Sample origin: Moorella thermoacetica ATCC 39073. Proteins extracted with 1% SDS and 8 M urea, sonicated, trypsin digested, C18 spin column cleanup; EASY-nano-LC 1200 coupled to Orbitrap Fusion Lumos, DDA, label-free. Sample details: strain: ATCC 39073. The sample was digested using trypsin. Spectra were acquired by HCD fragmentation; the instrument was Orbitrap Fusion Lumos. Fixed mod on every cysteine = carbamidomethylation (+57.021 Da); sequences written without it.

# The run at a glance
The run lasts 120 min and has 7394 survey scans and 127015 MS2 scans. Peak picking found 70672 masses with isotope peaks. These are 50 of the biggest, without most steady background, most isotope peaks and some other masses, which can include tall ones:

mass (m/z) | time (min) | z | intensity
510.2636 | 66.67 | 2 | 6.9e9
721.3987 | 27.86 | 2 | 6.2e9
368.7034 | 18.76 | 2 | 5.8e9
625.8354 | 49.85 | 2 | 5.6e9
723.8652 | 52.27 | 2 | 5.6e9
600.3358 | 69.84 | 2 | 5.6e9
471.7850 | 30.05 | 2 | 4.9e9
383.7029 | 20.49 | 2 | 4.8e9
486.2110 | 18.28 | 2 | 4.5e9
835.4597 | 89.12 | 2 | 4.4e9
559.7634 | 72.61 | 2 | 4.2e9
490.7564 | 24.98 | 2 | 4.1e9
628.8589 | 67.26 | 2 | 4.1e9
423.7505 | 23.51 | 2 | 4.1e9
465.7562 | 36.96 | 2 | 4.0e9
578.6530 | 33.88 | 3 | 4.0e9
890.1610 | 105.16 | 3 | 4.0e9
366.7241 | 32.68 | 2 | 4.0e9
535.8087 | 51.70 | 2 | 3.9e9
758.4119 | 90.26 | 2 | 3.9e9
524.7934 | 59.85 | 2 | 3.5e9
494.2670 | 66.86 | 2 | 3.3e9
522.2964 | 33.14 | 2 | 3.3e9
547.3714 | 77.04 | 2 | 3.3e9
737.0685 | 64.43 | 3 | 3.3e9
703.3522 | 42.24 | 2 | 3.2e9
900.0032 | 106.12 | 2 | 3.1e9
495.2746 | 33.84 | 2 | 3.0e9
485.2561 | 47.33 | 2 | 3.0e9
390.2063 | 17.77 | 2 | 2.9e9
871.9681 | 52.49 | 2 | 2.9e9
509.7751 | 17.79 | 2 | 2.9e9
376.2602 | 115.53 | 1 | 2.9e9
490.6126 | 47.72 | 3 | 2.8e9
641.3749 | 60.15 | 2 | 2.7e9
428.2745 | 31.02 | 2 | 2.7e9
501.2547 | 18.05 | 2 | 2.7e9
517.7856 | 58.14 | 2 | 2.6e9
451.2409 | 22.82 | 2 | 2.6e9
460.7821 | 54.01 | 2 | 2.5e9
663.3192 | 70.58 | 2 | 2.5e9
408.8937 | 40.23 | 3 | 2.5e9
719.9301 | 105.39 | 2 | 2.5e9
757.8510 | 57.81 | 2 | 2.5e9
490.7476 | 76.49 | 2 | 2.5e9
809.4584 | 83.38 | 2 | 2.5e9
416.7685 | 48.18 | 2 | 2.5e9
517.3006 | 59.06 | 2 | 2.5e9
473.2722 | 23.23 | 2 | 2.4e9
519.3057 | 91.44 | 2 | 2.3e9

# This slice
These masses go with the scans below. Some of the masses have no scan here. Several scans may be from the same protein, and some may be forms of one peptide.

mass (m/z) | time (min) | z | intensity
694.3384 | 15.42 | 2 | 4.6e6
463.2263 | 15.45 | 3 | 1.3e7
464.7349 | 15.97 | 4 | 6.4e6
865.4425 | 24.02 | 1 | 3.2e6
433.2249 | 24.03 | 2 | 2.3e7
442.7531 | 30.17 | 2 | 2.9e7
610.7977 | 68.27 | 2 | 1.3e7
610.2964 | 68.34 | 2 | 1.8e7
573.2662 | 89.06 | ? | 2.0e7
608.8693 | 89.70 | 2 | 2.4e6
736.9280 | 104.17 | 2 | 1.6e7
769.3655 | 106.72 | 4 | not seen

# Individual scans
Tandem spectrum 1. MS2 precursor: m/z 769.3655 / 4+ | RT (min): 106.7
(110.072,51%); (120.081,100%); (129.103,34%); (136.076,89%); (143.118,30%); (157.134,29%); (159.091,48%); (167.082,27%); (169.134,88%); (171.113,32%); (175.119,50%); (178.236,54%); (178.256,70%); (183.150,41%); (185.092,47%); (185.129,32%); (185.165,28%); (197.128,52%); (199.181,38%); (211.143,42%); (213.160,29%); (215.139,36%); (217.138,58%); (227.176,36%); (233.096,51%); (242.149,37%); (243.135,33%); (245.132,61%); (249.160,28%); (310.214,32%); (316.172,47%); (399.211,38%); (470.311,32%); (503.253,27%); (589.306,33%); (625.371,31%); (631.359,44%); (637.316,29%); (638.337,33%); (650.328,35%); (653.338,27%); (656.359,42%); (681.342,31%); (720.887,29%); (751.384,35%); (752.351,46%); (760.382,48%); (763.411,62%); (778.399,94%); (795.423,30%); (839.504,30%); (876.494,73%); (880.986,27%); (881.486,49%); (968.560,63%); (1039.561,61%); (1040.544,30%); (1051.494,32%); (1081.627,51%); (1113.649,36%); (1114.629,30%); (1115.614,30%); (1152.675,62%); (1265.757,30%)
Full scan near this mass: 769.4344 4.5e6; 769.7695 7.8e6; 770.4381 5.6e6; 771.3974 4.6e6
Rank 1: EMLDSYQDFSGHLLDFHYLLFDVNR
P(correct): 90%
Protein: Transposase (putative) YhgA-like domain-containing protein (Moth_0409, Q2RLE6)
Peak assignments:
(110.072,51%) = Imm-H; (120.081,100%) = Imm-F; (129.103,34%) = ?; (136.076,89%) = Imm-Y; (143.118,30%) = ?; (157.134,29%) = ?; (159.091,48%) = ?; (167.082,27%) = ?; (169.134,88%) = ?; (171.113,32%) = ?; (175.119,50%) = y1; (178.236,54%) = ?; (178.256,70%) = ?; (183.150,41%) = ?; (185.092,47%) = ?; (185.129,32%) = ?; (185.165,28%) = ?; (197.128,52%) = ?; (199.181,38%) = ?; (211.143,42%) = ?; (213.160,29%) = ?; (215.139,36%) = ?; (217.138,58%) = ?; (227.176,36%) = ?; (233.096,51%) = a2; (242.149,37%) = ?; (243.135,33%) = ?; (245.132,61%) = ?; (249.160,28%) = ?; (310.214,32%) = ?; (316.172,47%) = ?; (399.211,38%) = ?; (470.311,32%) = ?; (503.253,27%) = y4; (589.306,33%) = ?; (625.371,31%) = ?; (631.359,44%) = ?; (637.316,29%) = ?; (638.337,33%) = ?; (650.328,35%) = y5; (653.338,27%) = y10-H2O^2; (656.359,42%) = ?; (681.342,31%) = ?; (720.887,29%) = ?; (751.384,35%) = ?; (752.351,46%) = ?; (760.382,48%) = ?; (763.411,62%) = y6; (778.399,94%) = ?; (795.423,30%) = ?; (839.504,30%) = ?; (876.494,73%) = y7; (880.986,27%) = ?; (881.486,49%) = ?; (968.560,63%) = ?; (1039.561,61%) = y8; (1040.544,30%) = ?; (1051.494,32%) = ?; (1081.627,51%) = ?; (1113.649,36%) = ?; (1114.629,30%) = ?; (1115.614,30%) = ?; (1152.675,62%) = ?; (1265.757,30%) = ?
Probably co-isolated: IMAVLQQEQLAIETLLLHSR [z=3] - b2 245.132, b3 316.172, y3 399.211, y10 1152.675, y11 1265.757

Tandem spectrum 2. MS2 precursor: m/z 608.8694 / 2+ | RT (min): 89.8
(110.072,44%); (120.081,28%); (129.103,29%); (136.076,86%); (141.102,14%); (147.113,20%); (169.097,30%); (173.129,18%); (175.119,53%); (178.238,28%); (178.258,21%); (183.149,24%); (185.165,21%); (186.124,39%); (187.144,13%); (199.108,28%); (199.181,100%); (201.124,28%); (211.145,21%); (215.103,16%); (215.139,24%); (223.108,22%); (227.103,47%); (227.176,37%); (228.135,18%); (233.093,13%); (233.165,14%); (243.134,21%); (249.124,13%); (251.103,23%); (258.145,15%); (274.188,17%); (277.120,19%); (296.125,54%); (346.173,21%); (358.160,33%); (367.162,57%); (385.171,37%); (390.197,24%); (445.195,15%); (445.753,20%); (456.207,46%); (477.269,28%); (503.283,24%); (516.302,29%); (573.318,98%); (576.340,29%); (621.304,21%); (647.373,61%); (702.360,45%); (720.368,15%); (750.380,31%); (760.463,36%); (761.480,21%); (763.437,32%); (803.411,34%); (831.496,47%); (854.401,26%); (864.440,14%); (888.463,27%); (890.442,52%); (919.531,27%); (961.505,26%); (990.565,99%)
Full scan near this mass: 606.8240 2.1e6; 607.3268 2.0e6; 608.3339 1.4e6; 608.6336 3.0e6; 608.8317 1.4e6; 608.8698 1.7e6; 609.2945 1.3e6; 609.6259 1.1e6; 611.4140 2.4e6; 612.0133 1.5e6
Rank 1: LIAGVFLLDQK
P(correct): 99%
Protein: Transposase (putative) YhgA-like domain-containing protein (Moth_0409, Q2RLE6)
Peak assignments:
(110.072,44%) = ?; (120.081,28%) = Imm-F; (129.103,29%) = y1-H2O; (136.076,86%) = ?; (141.102,14%) = ?; (147.113,20%) = y1; (169.097,30%) = ?; (173.129,18%) = ?; (175.119,53%) = ?; (178.238,28%) = ?; (178.258,21%) = ?; (183.149,24%) = ?; (185.165,21%) = ?; (186.124,39%) = ?; (187.144,13%) = ?; (199.108,28%) = ?; (199.181,100%) = a2; (201.124,28%) = ?; (211.145,21%) = ?; (215.103,16%) = ?; (215.139,24%) = ?; (223.108,22%) = ?; (227.103,47%) = ?; (227.176,37%) = b2; (228.135,18%) = ?; (233.093,13%) = ?; (233.165,14%) = ?; (243.134,21%) = ?; (249.124,13%) = ?; (251.103,23%) = ?; (258.145,15%) = y2-NH3; (274.188,17%) = ?; (277.120,19%) = ?; (296.125,54%) = ?; (346.173,21%) = ?; (358.160,33%) = ?; (367.162,57%) = ?; (385.171,37%) = ?; (390.197,24%) = y3; (445.195,15%) = ?; (445.753,20%) = ?; (456.207,46%) = ?; (477.269,28%) = ?; (503.283,24%) = y4; (516.302,29%) = ?; (573.318,98%) = ?; (576.340,29%) = ?; (621.304,21%) = ?; (647.373,61%) = ?; (702.360,45%) = ?; (720.368,15%) = ?; (750.380,31%) = ?; (760.463,36%) = ?; (761.480,21%) = ?; (763.437,32%) = y6; (803.411,34%) = ?; (831.496,47%) = ?; (854.401,26%) = ?; (864.440,14%) = ?; (888.463,27%) = ?; (890.442,52%) = ?; (919.531,27%) = y8; (961.505,26%) = ?; (990.565,99%) = y9

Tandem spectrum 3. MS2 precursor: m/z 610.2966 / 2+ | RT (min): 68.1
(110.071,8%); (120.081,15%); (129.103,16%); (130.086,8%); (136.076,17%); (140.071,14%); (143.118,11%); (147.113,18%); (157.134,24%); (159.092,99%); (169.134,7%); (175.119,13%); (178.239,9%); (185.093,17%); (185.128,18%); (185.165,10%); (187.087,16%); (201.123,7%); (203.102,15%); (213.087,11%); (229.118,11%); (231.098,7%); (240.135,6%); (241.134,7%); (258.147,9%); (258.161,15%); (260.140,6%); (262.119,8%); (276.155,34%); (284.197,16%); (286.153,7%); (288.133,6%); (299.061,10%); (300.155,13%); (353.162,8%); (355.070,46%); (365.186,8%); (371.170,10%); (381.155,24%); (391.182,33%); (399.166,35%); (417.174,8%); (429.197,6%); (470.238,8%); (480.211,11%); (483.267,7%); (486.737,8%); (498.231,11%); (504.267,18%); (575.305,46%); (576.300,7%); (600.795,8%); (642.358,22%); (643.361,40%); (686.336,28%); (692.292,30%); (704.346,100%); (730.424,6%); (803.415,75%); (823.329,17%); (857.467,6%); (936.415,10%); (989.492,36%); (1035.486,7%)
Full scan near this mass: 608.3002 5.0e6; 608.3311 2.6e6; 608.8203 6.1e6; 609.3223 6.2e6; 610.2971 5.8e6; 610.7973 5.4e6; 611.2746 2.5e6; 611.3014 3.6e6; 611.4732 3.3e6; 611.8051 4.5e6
Rank 1: ETWVEAIDEK
P(correct): 99%
Protein: Transposase (putative) YhgA-like domain-containing protein (Moth_0409, Q2RLE6)
Peak assignments:
(110.071,8%) = ?; (120.081,15%) = ?; (129.103,16%) = y1-H2O; (130.086,8%) = y1-NH3; (136.076,17%) = ?; (140.071,14%) = ?; (143.118,11%) = ?; (147.113,18%) = y1; (157.134,24%) = internal AI-CO; (159.092,99%) = Imm-W; (169.134,7%) = ?; (175.119,13%) = ?; (178.239,9%) = ?; (185.093,17%) = ?; (185.128,18%) = internal AI; (185.165,10%) = ?; (187.087,16%) = ?; (201.123,7%) = internal VE-CO; (203.102,15%) = a2; (213.087,11%) = b2-H2O; (229.118,11%) = internal VE; (231.098,7%) = b2; (240.135,6%) = ?; (241.134,7%) = ?; (258.147,9%) = y2-H2O; (258.161,15%) = internal WV-CO; (260.140,6%) = internal TW-CO; (262.119,8%) = ?; (276.155,34%) = y2; (284.197,16%) = ?; (286.153,7%) = internal WV; (288.133,6%) = internal TW; (299.061,10%) = ?; (300.155,13%) = internal VEA; (353.162,8%) = ?; (355.070,46%) = ?; (365.186,8%) = ?; (371.170,10%) = ?; (381.155,24%) = ?; (391.182,33%) = y3; (399.166,35%) = b3-H2O; (417.174,8%) = b3; (429.197,6%) = internal EAID; (470.238,8%) = ?; (480.211,11%) = ?; (483.267,7%) = ?; (486.737,8%) = y8-NH3^2; (498.231,11%) = b4-H2O; (504.267,18%) = y4; (575.305,46%) = y5; (576.300,7%) = ?; (600.795,8%) = ?; (642.358,22%) = ?; (643.361,40%) = ?; (686.336,28%) = y6-H2O; (692.292,30%) = ?; (704.346,100%) = y6; (730.424,6%) = ?; (803.415,75%) = y7; (823.329,17%) = ?; (857.467,6%) = ?; (936.415,10%) = ?; (989.492,36%) = y8; (1035.486,7%) = ?

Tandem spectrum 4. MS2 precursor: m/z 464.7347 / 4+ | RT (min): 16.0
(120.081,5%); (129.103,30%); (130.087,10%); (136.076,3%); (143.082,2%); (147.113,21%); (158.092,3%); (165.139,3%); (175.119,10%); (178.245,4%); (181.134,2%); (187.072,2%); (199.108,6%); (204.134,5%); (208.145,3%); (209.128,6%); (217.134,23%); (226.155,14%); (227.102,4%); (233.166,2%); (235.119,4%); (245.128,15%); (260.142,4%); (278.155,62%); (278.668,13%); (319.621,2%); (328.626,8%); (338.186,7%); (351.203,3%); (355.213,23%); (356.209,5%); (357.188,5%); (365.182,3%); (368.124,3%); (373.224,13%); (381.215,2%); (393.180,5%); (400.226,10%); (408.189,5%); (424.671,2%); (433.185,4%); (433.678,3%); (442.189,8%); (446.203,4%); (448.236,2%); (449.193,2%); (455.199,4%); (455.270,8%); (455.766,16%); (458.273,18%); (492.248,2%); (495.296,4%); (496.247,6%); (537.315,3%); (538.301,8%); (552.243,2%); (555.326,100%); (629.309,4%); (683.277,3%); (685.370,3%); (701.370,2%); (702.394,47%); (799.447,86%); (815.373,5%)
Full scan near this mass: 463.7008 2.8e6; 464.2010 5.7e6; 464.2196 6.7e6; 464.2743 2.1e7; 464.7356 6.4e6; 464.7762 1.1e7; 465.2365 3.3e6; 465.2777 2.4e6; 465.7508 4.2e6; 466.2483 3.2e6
Rank 1: PENAGQLRPPYHPHDK
P(correct): 60%
Protein: Transposase (putative) YhgA-like domain-containing protein (Moth_0409, Q2RLE6), if the peptide is right
Peak assignments:
(120.081,5%) = ?; (129.103,30%) = y1-H2O; (130.087,10%) = y1-NH3; (136.076,3%) = Imm-Y; (143.082,2%) = ?; (147.113,21%) = y1; (158.092,3%) = ?; (165.139,3%) = ?; (175.119,10%) = ?; (178.245,4%) = ?; (181.134,2%) = ?; (187.072,2%) = ?; (199.108,6%) = a2; (204.134,5%) = ?; (208.145,3%) = ?; (209.128,6%) = ?; (217.134,23%) = ?; (226.155,14%) = ?; (227.102,4%) = b2; (233.166,2%) = ?; (235.119,4%) = ?; (245.128,15%) = ?; (260.142,4%) = ?; (278.155,62%) = ?; (278.668,13%) = ?; (319.621,2%) = ?; (328.626,8%) = ?; (338.186,7%) = ?; (351.203,3%) = ?; (355.213,23%) = ?; (356.209,5%) = ?; (357.188,5%) = ?; (365.182,3%) = ?; (368.124,3%) = ?; (373.224,13%) = ?; (381.215,2%) = ?; (393.180,5%) = ?; (400.226,10%) = ?; (408.189,5%) = ?; (424.671,2%) = ?; (433.185,4%) = ?; (433.678,3%) = ?; (442.189,8%) = ?; (446.203,4%) = ?; (448.236,2%) = ?; (449.193,2%) = ?; (455.199,4%) = ?; (455.270,8%) = ?; (455.766,16%) = ?; (458.273,18%) = ?; (492.248,2%) = ?; (495.296,4%) = ?; (496.247,6%) = y4; (537.315,3%) = ?; (538.301,8%) = ?; (552.243,2%) = ?; (555.326,100%) = ?; (629.309,4%) = ?; (683.277,3%) = ?; (685.370,3%) = y11-H2O^2; (701.370,2%) = ?; (702.394,47%) = ?; (799.447,86%) = ?; (815.373,5%) = ?

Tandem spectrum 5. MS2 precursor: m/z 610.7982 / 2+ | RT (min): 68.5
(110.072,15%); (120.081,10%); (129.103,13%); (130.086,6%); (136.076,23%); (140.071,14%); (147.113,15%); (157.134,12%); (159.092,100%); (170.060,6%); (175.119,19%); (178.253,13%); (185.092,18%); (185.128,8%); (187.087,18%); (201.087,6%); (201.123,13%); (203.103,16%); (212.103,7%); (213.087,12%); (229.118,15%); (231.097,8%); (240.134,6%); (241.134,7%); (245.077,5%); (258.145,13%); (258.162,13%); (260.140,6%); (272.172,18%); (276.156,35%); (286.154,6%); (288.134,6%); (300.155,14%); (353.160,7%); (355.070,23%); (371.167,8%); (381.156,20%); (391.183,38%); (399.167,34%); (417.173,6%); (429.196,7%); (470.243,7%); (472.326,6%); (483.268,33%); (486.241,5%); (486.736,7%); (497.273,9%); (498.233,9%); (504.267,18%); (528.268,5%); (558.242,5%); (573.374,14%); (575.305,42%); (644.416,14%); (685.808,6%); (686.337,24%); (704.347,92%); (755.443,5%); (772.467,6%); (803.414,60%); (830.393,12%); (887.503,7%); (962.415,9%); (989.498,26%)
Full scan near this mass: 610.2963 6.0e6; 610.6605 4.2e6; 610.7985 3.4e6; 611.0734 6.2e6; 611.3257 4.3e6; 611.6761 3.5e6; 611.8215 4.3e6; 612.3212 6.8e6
Rank 1: ETWVEAIDEK isolated at M+1
P(correct): 99%
Protein: Transposase (putative) YhgA-like domain-containing protein (Moth_0409, Q2RLE6)
Peak assignments:
(110.072,15%) = ?; (120.081,10%) = ?; (129.103,13%) = y1-H2O; (130.086,6%) = y1-NH3; (136.076,23%) = ?; (140.071,14%) = ?; (147.113,15%) = y1; (157.134,12%) = internal AI-CO; (159.092,100%) = Imm-W; (170.060,6%) = ?; (175.119,19%) = ?; (178.253,13%) = ?; (185.092,18%) = ?; (185.128,8%) = internal AI; (187.087,18%) = ?; (201.087,6%) = internal EA; (201.123,13%) = internal VE-CO; (203.103,16%) = a2; (212.103,7%) = ?; (213.087,12%) = b2-H2O; (229.118,15%) = internal VE; (231.097,8%) = b2; (240.134,6%) = ?; (241.134,7%) = ?; (245.077,5%) = internal DE; (258.145,13%) = y2-H2O; (258.162,13%) = internal WV-CO; (260.140,6%) = internal TW-CO; (272.172,18%) = ?; (276.156,35%) = y2; (286.154,6%) = internal WV; (288.134,6%) = internal TW; (300.155,14%) = internal VEA; (353.160,7%) = ?; (355.070,23%) = ?; (371.167,8%) = ?; (381.156,20%) = ?; (391.183,38%) = y3; (399.167,34%) = b3-H2O; (417.173,6%) = b3; (429.196,7%) = internal EAID; (470.243,7%) = ?; (472.326,6%) = ?; (483.268,33%) = ?; (486.241,5%) = y8-H2O^2; (486.736,7%) = y8-NH3^2; (497.273,9%) = ?; (498.233,9%) = b4-H2O; (504.267,18%) = y4; (528.268,5%) = ?; (558.242,5%) = ?; (573.374,14%) = ?; (575.305,42%) = y5; (644.416,14%) = ?; (685.808,6%) = ?; (686.337,24%) = y6-H2O; (704.347,92%) = y6; (755.443,5%) = ?; (772.467,6%) = ?; (803.414,60%) = y7; (830.393,12%) = ?; (887.503,7%) = ?; (962.415,9%) = ?; (989.498,26%) = y8

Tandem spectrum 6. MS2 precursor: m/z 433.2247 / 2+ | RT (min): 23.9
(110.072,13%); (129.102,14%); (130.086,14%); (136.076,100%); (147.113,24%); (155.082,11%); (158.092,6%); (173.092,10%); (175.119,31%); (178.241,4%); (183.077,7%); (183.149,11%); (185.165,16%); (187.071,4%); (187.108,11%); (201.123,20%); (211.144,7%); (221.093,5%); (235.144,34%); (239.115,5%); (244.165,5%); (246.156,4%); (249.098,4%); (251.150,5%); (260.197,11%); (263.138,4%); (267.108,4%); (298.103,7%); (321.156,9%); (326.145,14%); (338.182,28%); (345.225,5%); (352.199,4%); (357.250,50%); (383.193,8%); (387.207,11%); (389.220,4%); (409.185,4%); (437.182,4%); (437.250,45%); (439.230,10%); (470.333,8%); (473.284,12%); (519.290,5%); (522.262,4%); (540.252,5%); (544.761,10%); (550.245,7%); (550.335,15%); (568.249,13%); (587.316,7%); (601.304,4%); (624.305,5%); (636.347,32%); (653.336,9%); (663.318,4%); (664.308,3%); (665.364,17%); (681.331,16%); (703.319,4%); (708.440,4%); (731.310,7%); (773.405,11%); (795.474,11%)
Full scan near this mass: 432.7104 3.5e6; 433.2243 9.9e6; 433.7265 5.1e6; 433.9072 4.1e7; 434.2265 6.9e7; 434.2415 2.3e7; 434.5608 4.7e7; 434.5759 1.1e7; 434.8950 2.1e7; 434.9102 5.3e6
Rank 1: EADIVYR
P(correct): 99%
Protein: Transposase (putative) YhgA-like domain-containing protein (Moth_0409, Q2RLE6)
Peak assignments:
(110.072,13%) = ?; (129.102,14%) = ?; (130.086,14%) = ?; (136.076,100%) = Imm-Y; (147.113,24%) = ?; (155.082,11%) = ?; (158.092,6%) = y1-NH3; (173.092,10%) = a2; (175.119,31%) = y1; (178.241,4%) = ?; (183.077,7%) = b2-H2O; (183.149,11%) = ?; (185.165,16%) = ?; (187.071,4%) = ?; (187.108,11%) = ?; (201.123,20%) = ?; (211.144,7%) = ?; (221.093,5%) = ?; (235.144,34%) = ?; (239.115,5%) = ?; (244.165,5%) = ?; (246.156,4%) = ?; (249.098,4%) = ?; (251.150,5%) = ?; (260.197,11%) = ?; (263.138,4%) = ?; (267.108,4%) = ?; (298.103,7%) = b3-H2O; (321.156,9%) = y2-NH3; (326.145,14%) = ?; (338.182,28%) = y2; (345.225,5%) = ?; (352.199,4%) = ?; (357.250,50%) = ?; (383.193,8%) = ?; (387.207,11%) = ?; (389.220,4%) = ?; (409.185,4%) = ?; (437.182,4%) = ?; (437.250,45%) = y3; (439.230,10%) = ?; (470.333,8%) = ?; (473.284,12%) = ?; (519.290,5%) = ?; (522.262,4%) = ?; (540.252,5%) = ?; (544.761,10%) = ?; (550.245,7%) = ?; (550.335,15%) = y4; (568.249,13%) = ?; (587.316,7%) = ?; (601.304,4%) = ?; (624.305,5%) = ?; (636.347,32%) = ?; (653.336,9%) = ?; (663.318,4%) = ?; (664.308,3%) = ?; (665.364,17%) = y5; (681.331,16%) = ?; (703.319,4%) = ?; (708.440,4%) = ?; (731.310,7%) = ?; (773.405,11%) = ?; (795.474,11%) = ?
Probably co-isolated: VYGGQSTHIPLK [z=3] - y1 147.113, y2 260.197, b2 263.138, y3 357.250, y4 470.333, y6 708.440, y7 795.474

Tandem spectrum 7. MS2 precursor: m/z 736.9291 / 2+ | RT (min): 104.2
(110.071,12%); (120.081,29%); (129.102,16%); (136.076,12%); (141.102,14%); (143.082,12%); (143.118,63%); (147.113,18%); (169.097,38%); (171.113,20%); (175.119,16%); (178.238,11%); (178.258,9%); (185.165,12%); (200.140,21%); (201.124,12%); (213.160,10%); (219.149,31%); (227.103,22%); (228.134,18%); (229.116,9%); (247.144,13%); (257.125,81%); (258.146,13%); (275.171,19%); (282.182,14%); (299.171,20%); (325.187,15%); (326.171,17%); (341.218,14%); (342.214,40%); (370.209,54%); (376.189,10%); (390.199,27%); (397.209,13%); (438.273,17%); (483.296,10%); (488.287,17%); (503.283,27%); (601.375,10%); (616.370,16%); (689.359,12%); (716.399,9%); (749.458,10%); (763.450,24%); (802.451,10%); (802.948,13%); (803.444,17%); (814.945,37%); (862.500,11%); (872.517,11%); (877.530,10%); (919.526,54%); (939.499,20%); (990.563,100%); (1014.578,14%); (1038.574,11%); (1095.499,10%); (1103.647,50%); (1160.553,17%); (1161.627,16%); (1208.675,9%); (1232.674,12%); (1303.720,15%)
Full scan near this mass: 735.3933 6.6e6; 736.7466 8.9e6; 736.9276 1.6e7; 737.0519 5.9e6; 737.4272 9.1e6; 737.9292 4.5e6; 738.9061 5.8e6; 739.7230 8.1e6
Relative to scan 2, this peptide measures about 256.12 Da heavier. Shared peaks include scan 2's y1, y3, y4, y8 and y9. Moved by the same mass: scan 2's b2 to 483.296 (b5 here).
Rank 1: AANLIAGVFLLDQK
P(correct): 99%
Protein: Transposase (putative) YhgA-like domain-containing protein (Moth_0409, Q2RLE6)
Peak assignments:
(110.071,12%) = ?; (120.081,29%) = Imm-F; (129.102,16%) = y1-H2O; (136.076,12%) = ?; (141.102,14%) = ?; (143.082,12%) = b2; (143.118,63%) = ?; (147.113,18%) = y1; (169.097,38%) = ?; (171.113,20%) = ?; (175.119,16%) = ?; (178.238,11%) = ?; (178.258,9%) = ?; (185.165,12%) = ?; (200.140,21%) = ?; (201.124,12%) = ?; (213.160,10%) = ?; (219.149,31%) = ?; (227.103,22%) = ?; (228.134,18%) = internal AGV; (229.116,9%) = ?; (247.144,13%) = ?; (257.125,81%) = b3; (258.146,13%) = y2-NH3; (275.171,19%) = y2; (282.182,14%) = ?; (299.171,20%) = ?; (325.187,15%) = ?; (326.171,17%) = ?; (341.218,14%) = internal NLI; (342.214,40%) = a4; (370.209,54%) = b4; (376.189,10%) = ?; (390.199,27%) = y3; (397.209,13%) = ?; (438.273,17%) = ?; (483.296,10%) = b5; (488.287,17%) = ?; (503.283,27%) = y4; (601.375,10%) = ?; (616.370,16%) = y5; (689.359,12%) = ?; (716.399,9%) = ?; (749.458,10%) = ?; (763.450,24%) = ?; (802.451,10%) = ?; (802.948,13%) = ?; (803.444,17%) = ?; (814.945,37%) = ?; (862.500,11%) = y7; (872.517,11%) = ?; (877.530,10%) = ?; (919.526,54%) = y8; (939.499,20%) = ?; (990.563,100%) = y9; (1014.578,14%) = ?; (1038.574,11%) = ?; (1095.499,10%) = ?; (1103.647,50%) = y10; (1160.553,17%) = ?; (1161.627,16%) = ?; (1208.675,9%) = ?; (1232.674,12%) = ?; (1303.720,15%) = ?
Probably co-isolated: GIQPALPEVAAFHQAFLASLK [z=3] - b2 171.113, b3 299.171, y7 749.458, y9 1014.578, y11 1232.674, y12 1303.720

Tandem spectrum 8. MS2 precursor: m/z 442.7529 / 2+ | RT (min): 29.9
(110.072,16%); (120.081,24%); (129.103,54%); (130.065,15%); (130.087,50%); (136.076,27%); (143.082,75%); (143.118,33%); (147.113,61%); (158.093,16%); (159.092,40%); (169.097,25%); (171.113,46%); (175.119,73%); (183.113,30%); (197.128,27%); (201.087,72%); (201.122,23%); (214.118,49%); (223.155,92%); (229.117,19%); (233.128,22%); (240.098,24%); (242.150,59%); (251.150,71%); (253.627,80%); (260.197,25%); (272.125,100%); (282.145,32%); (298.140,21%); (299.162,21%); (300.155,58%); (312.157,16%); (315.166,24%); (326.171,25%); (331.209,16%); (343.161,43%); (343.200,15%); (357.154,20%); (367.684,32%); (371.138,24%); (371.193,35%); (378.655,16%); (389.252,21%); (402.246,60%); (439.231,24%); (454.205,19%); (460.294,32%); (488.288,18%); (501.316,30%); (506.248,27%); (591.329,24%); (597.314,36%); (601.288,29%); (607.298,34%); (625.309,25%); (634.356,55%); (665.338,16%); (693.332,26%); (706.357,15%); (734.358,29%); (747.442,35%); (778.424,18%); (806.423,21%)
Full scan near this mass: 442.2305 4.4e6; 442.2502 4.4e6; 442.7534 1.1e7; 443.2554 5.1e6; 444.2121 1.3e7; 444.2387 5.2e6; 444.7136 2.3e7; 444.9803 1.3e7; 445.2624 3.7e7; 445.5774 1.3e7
Rank 1: HITSWLK
P(correct): 99%
Protein: Transposase (putative) YhgA-like domain-containing protein (Moth_0409, Q2RLE6)
Peak assignments:
(110.072,16%) = Imm-H; (120.081,24%) = ?; (129.103,54%) = y1-H2O; (130.065,15%) = ?; (130.087,50%) = y1-NH3; (136.076,27%) = ?; (143.082,75%) = ?; (143.118,33%) = ?; (147.113,61%) = y1; (158.093,16%) = ?; (159.092,40%) = Imm-W; (169.097,25%) = ?; (171.113,46%) = ?; (175.119,73%) = ?; (183.113,30%) = ?; (197.128,27%) = ?; (201.087,72%) = ?; (201.122,23%) = ?; (214.118,49%) = ?; (223.155,92%) = a2; (229.117,19%) = ?; (233.128,22%) = ?; (240.098,24%) = ?; (242.150,59%) = ?; (251.150,71%) = b2; (253.627,80%) = ?; (260.197,25%) = y2; (272.125,100%) = ?; (282.145,32%) = ?; (298.140,21%) = ?; (299.162,21%) = ?; (300.155,58%) = ?; (312.157,16%) = ?; (315.166,24%) = ?; (326.171,25%) = ?; (331.209,16%) = ?; (343.161,43%) = ?; (343.200,15%) = ?; (357.154,20%) = ?; (367.684,32%) = ?; (371.138,24%) = ?; (371.193,35%) = ?; (378.655,16%) = ?; (389.252,21%) = ?; (402.246,60%) = ?; (439.231,24%) = b4; (454.205,19%) = ?; (460.294,32%) = ?; (488.288,18%) = ?; (501.316,30%) = ?; (506.248,27%) = ?; (591.329,24%) = ?; (597.314,36%) = a5; (601.288,29%) = ?; (607.298,34%) = b5-H2O; (625.309,25%) = b5; (634.356,55%) = y5; (665.338,16%) = ?; (693.332,26%) = ?; (706.357,15%) = ?; (734.358,29%) = ?; (747.442,35%) = y6; (778.424,18%) = ?; (806.423,21%) = ?

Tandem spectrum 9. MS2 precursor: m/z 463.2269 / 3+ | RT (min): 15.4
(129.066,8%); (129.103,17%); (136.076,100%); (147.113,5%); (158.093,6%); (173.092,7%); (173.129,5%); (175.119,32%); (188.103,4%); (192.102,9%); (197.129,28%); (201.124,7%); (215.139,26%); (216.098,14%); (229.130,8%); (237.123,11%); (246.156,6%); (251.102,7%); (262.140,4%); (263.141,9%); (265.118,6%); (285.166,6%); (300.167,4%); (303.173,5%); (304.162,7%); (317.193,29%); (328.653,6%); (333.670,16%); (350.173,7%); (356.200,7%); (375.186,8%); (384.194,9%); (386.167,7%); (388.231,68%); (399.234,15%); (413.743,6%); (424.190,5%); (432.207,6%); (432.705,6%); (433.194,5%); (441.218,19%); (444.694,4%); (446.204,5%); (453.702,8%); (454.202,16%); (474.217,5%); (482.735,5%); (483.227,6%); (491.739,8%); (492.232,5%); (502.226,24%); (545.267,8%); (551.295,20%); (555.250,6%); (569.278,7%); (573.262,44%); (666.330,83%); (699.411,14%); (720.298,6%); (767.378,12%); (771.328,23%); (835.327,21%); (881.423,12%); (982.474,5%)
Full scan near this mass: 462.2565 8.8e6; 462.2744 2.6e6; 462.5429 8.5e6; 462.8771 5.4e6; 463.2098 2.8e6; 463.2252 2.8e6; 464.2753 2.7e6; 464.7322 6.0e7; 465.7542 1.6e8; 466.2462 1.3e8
Rank 1: EIYTNTPQHER
P(correct): 99%
Protein: Transposase (putative) YhgA-like domain-containing protein (Moth_0409, Q2RLE6)
Peak assignments:
(129.066,8%) = ?; (129.103,17%) = ?; (136.076,100%) = Imm-Y; (147.113,5%) = ?; (158.093,6%) = y1-NH3; (173.092,7%) = ?; (173.129,5%) = ?; (175.119,32%) = y1; (188.103,4%) = internal TN-CO; (192.102,9%) = ?; (197.129,28%) = ?; (201.124,7%) = ?; (215.139,26%) = a2; (216.098,14%) = internal TN; (229.130,8%) = ?; (237.123,11%) = internal YT-CO; (246.156,6%) = ?; (251.102,7%) = ?; (262.140,4%) = ?; (263.141,9%) = ?; (265.118,6%) = internal YT; (285.166,6%) = ?; (300.167,4%) = ?; (303.173,5%) = ?; (304.162,7%) = y2; (317.193,29%) = ?; (328.653,6%) = ?; (333.670,16%) = y5^2; (350.173,7%) = ?; (356.200,7%) = ?; (375.186,8%) = y6-H2O^2; (384.194,9%) = y6^2; (386.167,7%) = ?; (388.231,68%) = ?; (399.234,15%) = ?; (413.743,6%) = ?; (424.190,5%) = y3-NH3; (432.207,6%) = y7-H2O^2; (432.705,6%) = y7-NH3^2; (433.194,5%) = ?; (441.218,19%) = y3; (444.694,4%) = ?; (446.204,5%) = ?; (453.702,8%) = ?; (454.202,16%) = ?; (474.217,5%) = ?; (482.735,5%) = y8-H2O^2; (483.227,6%) = y8-NH3^2; (491.739,8%) = y8^2; (492.232,5%) = ?; (502.226,24%) = ?; (545.267,8%) = ?; (551.295,20%) = ?; (555.250,6%) = ?; (569.278,7%) = y4; (573.262,44%) = ?; (666.330,83%) = y5; (699.411,14%) = ?; (720.298,6%) = ?; (767.378,12%) = y6; (771.328,23%) = ?; (835.327,21%) = ?; (881.423,12%) = y7; (982.474,5%) = y8
Probably co-isolated: SREEAM(+15.99)DYAAAR [z=3] - y2 246.156, y3 317.193, y4 388.231, b4 502.226, y5 551.295, b5 573.262, b6 720.298, b7 835.327

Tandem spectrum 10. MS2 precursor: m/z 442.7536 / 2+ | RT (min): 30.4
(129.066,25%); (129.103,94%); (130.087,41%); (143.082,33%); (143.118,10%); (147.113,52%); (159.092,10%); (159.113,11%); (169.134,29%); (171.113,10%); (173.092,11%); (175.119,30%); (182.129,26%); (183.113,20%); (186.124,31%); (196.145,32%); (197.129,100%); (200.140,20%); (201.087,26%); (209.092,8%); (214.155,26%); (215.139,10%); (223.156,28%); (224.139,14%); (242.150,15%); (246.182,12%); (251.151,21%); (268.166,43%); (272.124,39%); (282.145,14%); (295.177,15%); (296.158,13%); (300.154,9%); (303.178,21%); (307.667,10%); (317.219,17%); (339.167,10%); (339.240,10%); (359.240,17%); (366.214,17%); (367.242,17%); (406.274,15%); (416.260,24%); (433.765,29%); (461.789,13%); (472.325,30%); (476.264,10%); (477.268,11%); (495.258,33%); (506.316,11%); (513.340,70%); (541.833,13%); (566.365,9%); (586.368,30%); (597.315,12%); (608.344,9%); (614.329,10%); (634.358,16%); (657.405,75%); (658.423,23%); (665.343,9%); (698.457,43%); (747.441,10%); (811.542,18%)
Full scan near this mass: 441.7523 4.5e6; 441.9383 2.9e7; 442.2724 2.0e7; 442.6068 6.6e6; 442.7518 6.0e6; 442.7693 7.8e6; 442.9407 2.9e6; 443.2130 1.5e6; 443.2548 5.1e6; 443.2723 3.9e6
The same precursor as scan 8 and at about the same time. Recurring here: scan 8's b2, y1, y5 and y6.
Rank 1: HITSWLK
P(correct): 90%
Protein: Transposase (putative) YhgA-like domain-containing protein (Moth_0409, Q2RLE6)
Peak assignments:
(129.066,25%) = ?; (129.103,94%) = y1-H2O; (130.087,41%) = y1-NH3; (143.082,33%) = ?; (143.118,10%) = ?; (147.113,52%) = y1; (159.092,10%) = Imm-W; (159.113,11%) = ?; (169.134,29%) = ?; (171.113,10%) = ?; (173.092,11%) = ?; (175.119,30%) = ?; (182.129,26%) = ?; (183.113,20%) = ?; (186.124,31%) = ?; (196.145,32%) = ?; (197.129,100%) = ?; (200.140,20%) = ?; (201.087,26%) = ?; (209.092,8%) = ?; (214.155,26%) = ?; (215.139,10%) = ?; (223.156,28%) = a2; (224.139,14%) = ?; (242.150,15%) = ?; (246.182,12%) = ?; (251.151,21%) = b2; (268.166,43%) = ?; (272.124,39%) = ?; (282.145,14%) = ?; (295.177,15%) = ?; (296.158,13%) = ?; (300.154,9%) = ?; (303.178,21%) = ?; (307.667,10%) = ?; (317.219,17%) = ?; (339.167,10%) = ?; (339.240,10%) = ?; (359.240,17%) = ?; (366.214,17%) = ?; (367.242,17%) = ?; (406.274,15%) = ?; (416.260,24%) = ?; (433.765,29%) = ?; (461.789,13%) = ?; (472.325,30%) = ?; (476.264,10%) = ?; (477.268,11%) = ?; (495.258,33%) = ?; (506.316,11%) = ?; (513.340,70%) = ?; (541.833,13%) = ?; (566.365,9%) = ?; (586.368,30%) = ?; (597.315,12%) = ?; (608.344,9%) = ?; (614.329,10%) = ?; (634.358,16%) = y5; (657.405,75%) = ?; (658.423,23%) = ?; (665.343,9%) = ?; (698.457,43%) = ?; (747.441,10%) = y6; (811.542,18%) = ?
Probably co-isolated: QIAAELGKPVAVK [z=3] - b2 242.150, y2 246.182, y3 317.219, y5 513.340, y7 698.457, y8 811.542

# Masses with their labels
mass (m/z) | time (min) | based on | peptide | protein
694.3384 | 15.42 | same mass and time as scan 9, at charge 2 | EIYTNTPQHER | Transposase (putative) YhgA-like domain-containing protein (Q2RLE6)
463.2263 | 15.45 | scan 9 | EIYTNTPQHER | Transposase (putative) YhgA-like domain-containing protein (Q2RLE6)
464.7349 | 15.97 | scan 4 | PENAGQLRPPYHPHDK (uncertain) | Transposase (putative) YhgA-like domain-containing protein (Q2RLE6), if the peptide is right
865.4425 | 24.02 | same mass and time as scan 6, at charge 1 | EADIVYR | Transposase (putative) YhgA-like domain-containing protein (Q2RLE6)
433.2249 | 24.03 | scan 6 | EADIVYR | Transposase (putative) YhgA-like domain-containing protein (Q2RLE6)
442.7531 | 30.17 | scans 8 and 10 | HITSWLK | Transposase (putative) YhgA-like domain-containing protein (Q2RLE6)
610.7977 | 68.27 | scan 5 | ETWVEAIDEK isolated at M+1 | Transposase (putative) YhgA-like domain-containing protein (Q2RLE6)
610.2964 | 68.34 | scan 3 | ETWVEAIDEK | Transposase (putative) YhgA-like domain-containing protein (Q2RLE6)
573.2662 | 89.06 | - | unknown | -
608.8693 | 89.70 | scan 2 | LIAGVFLLDQK | Transposase (putative) YhgA-like domain-containing protein (Q2RLE6)
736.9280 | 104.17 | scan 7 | AANLIAGVFLLDQK | Transposase (putative) YhgA-like domain-containing protein (Q2RLE6)
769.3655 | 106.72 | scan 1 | EMLDSYQDFSGHLLDFHYLLFDVNR | Transposase (putative) YhgA-like domain-containing protein (Q2RLE6)

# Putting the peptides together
- Scans 1, 2, 3, 5, 6, 7, 8, 9 and 10: 7 peptides of Transposase (putative) YhgA-like domain-containing protein (Moth_0409, Q2RLE6). These scans cover residues 39-48, 66-72, 110-120, 150-174, 183-196 and 223-229 of its 336 residues. Scan 4 may belong here too.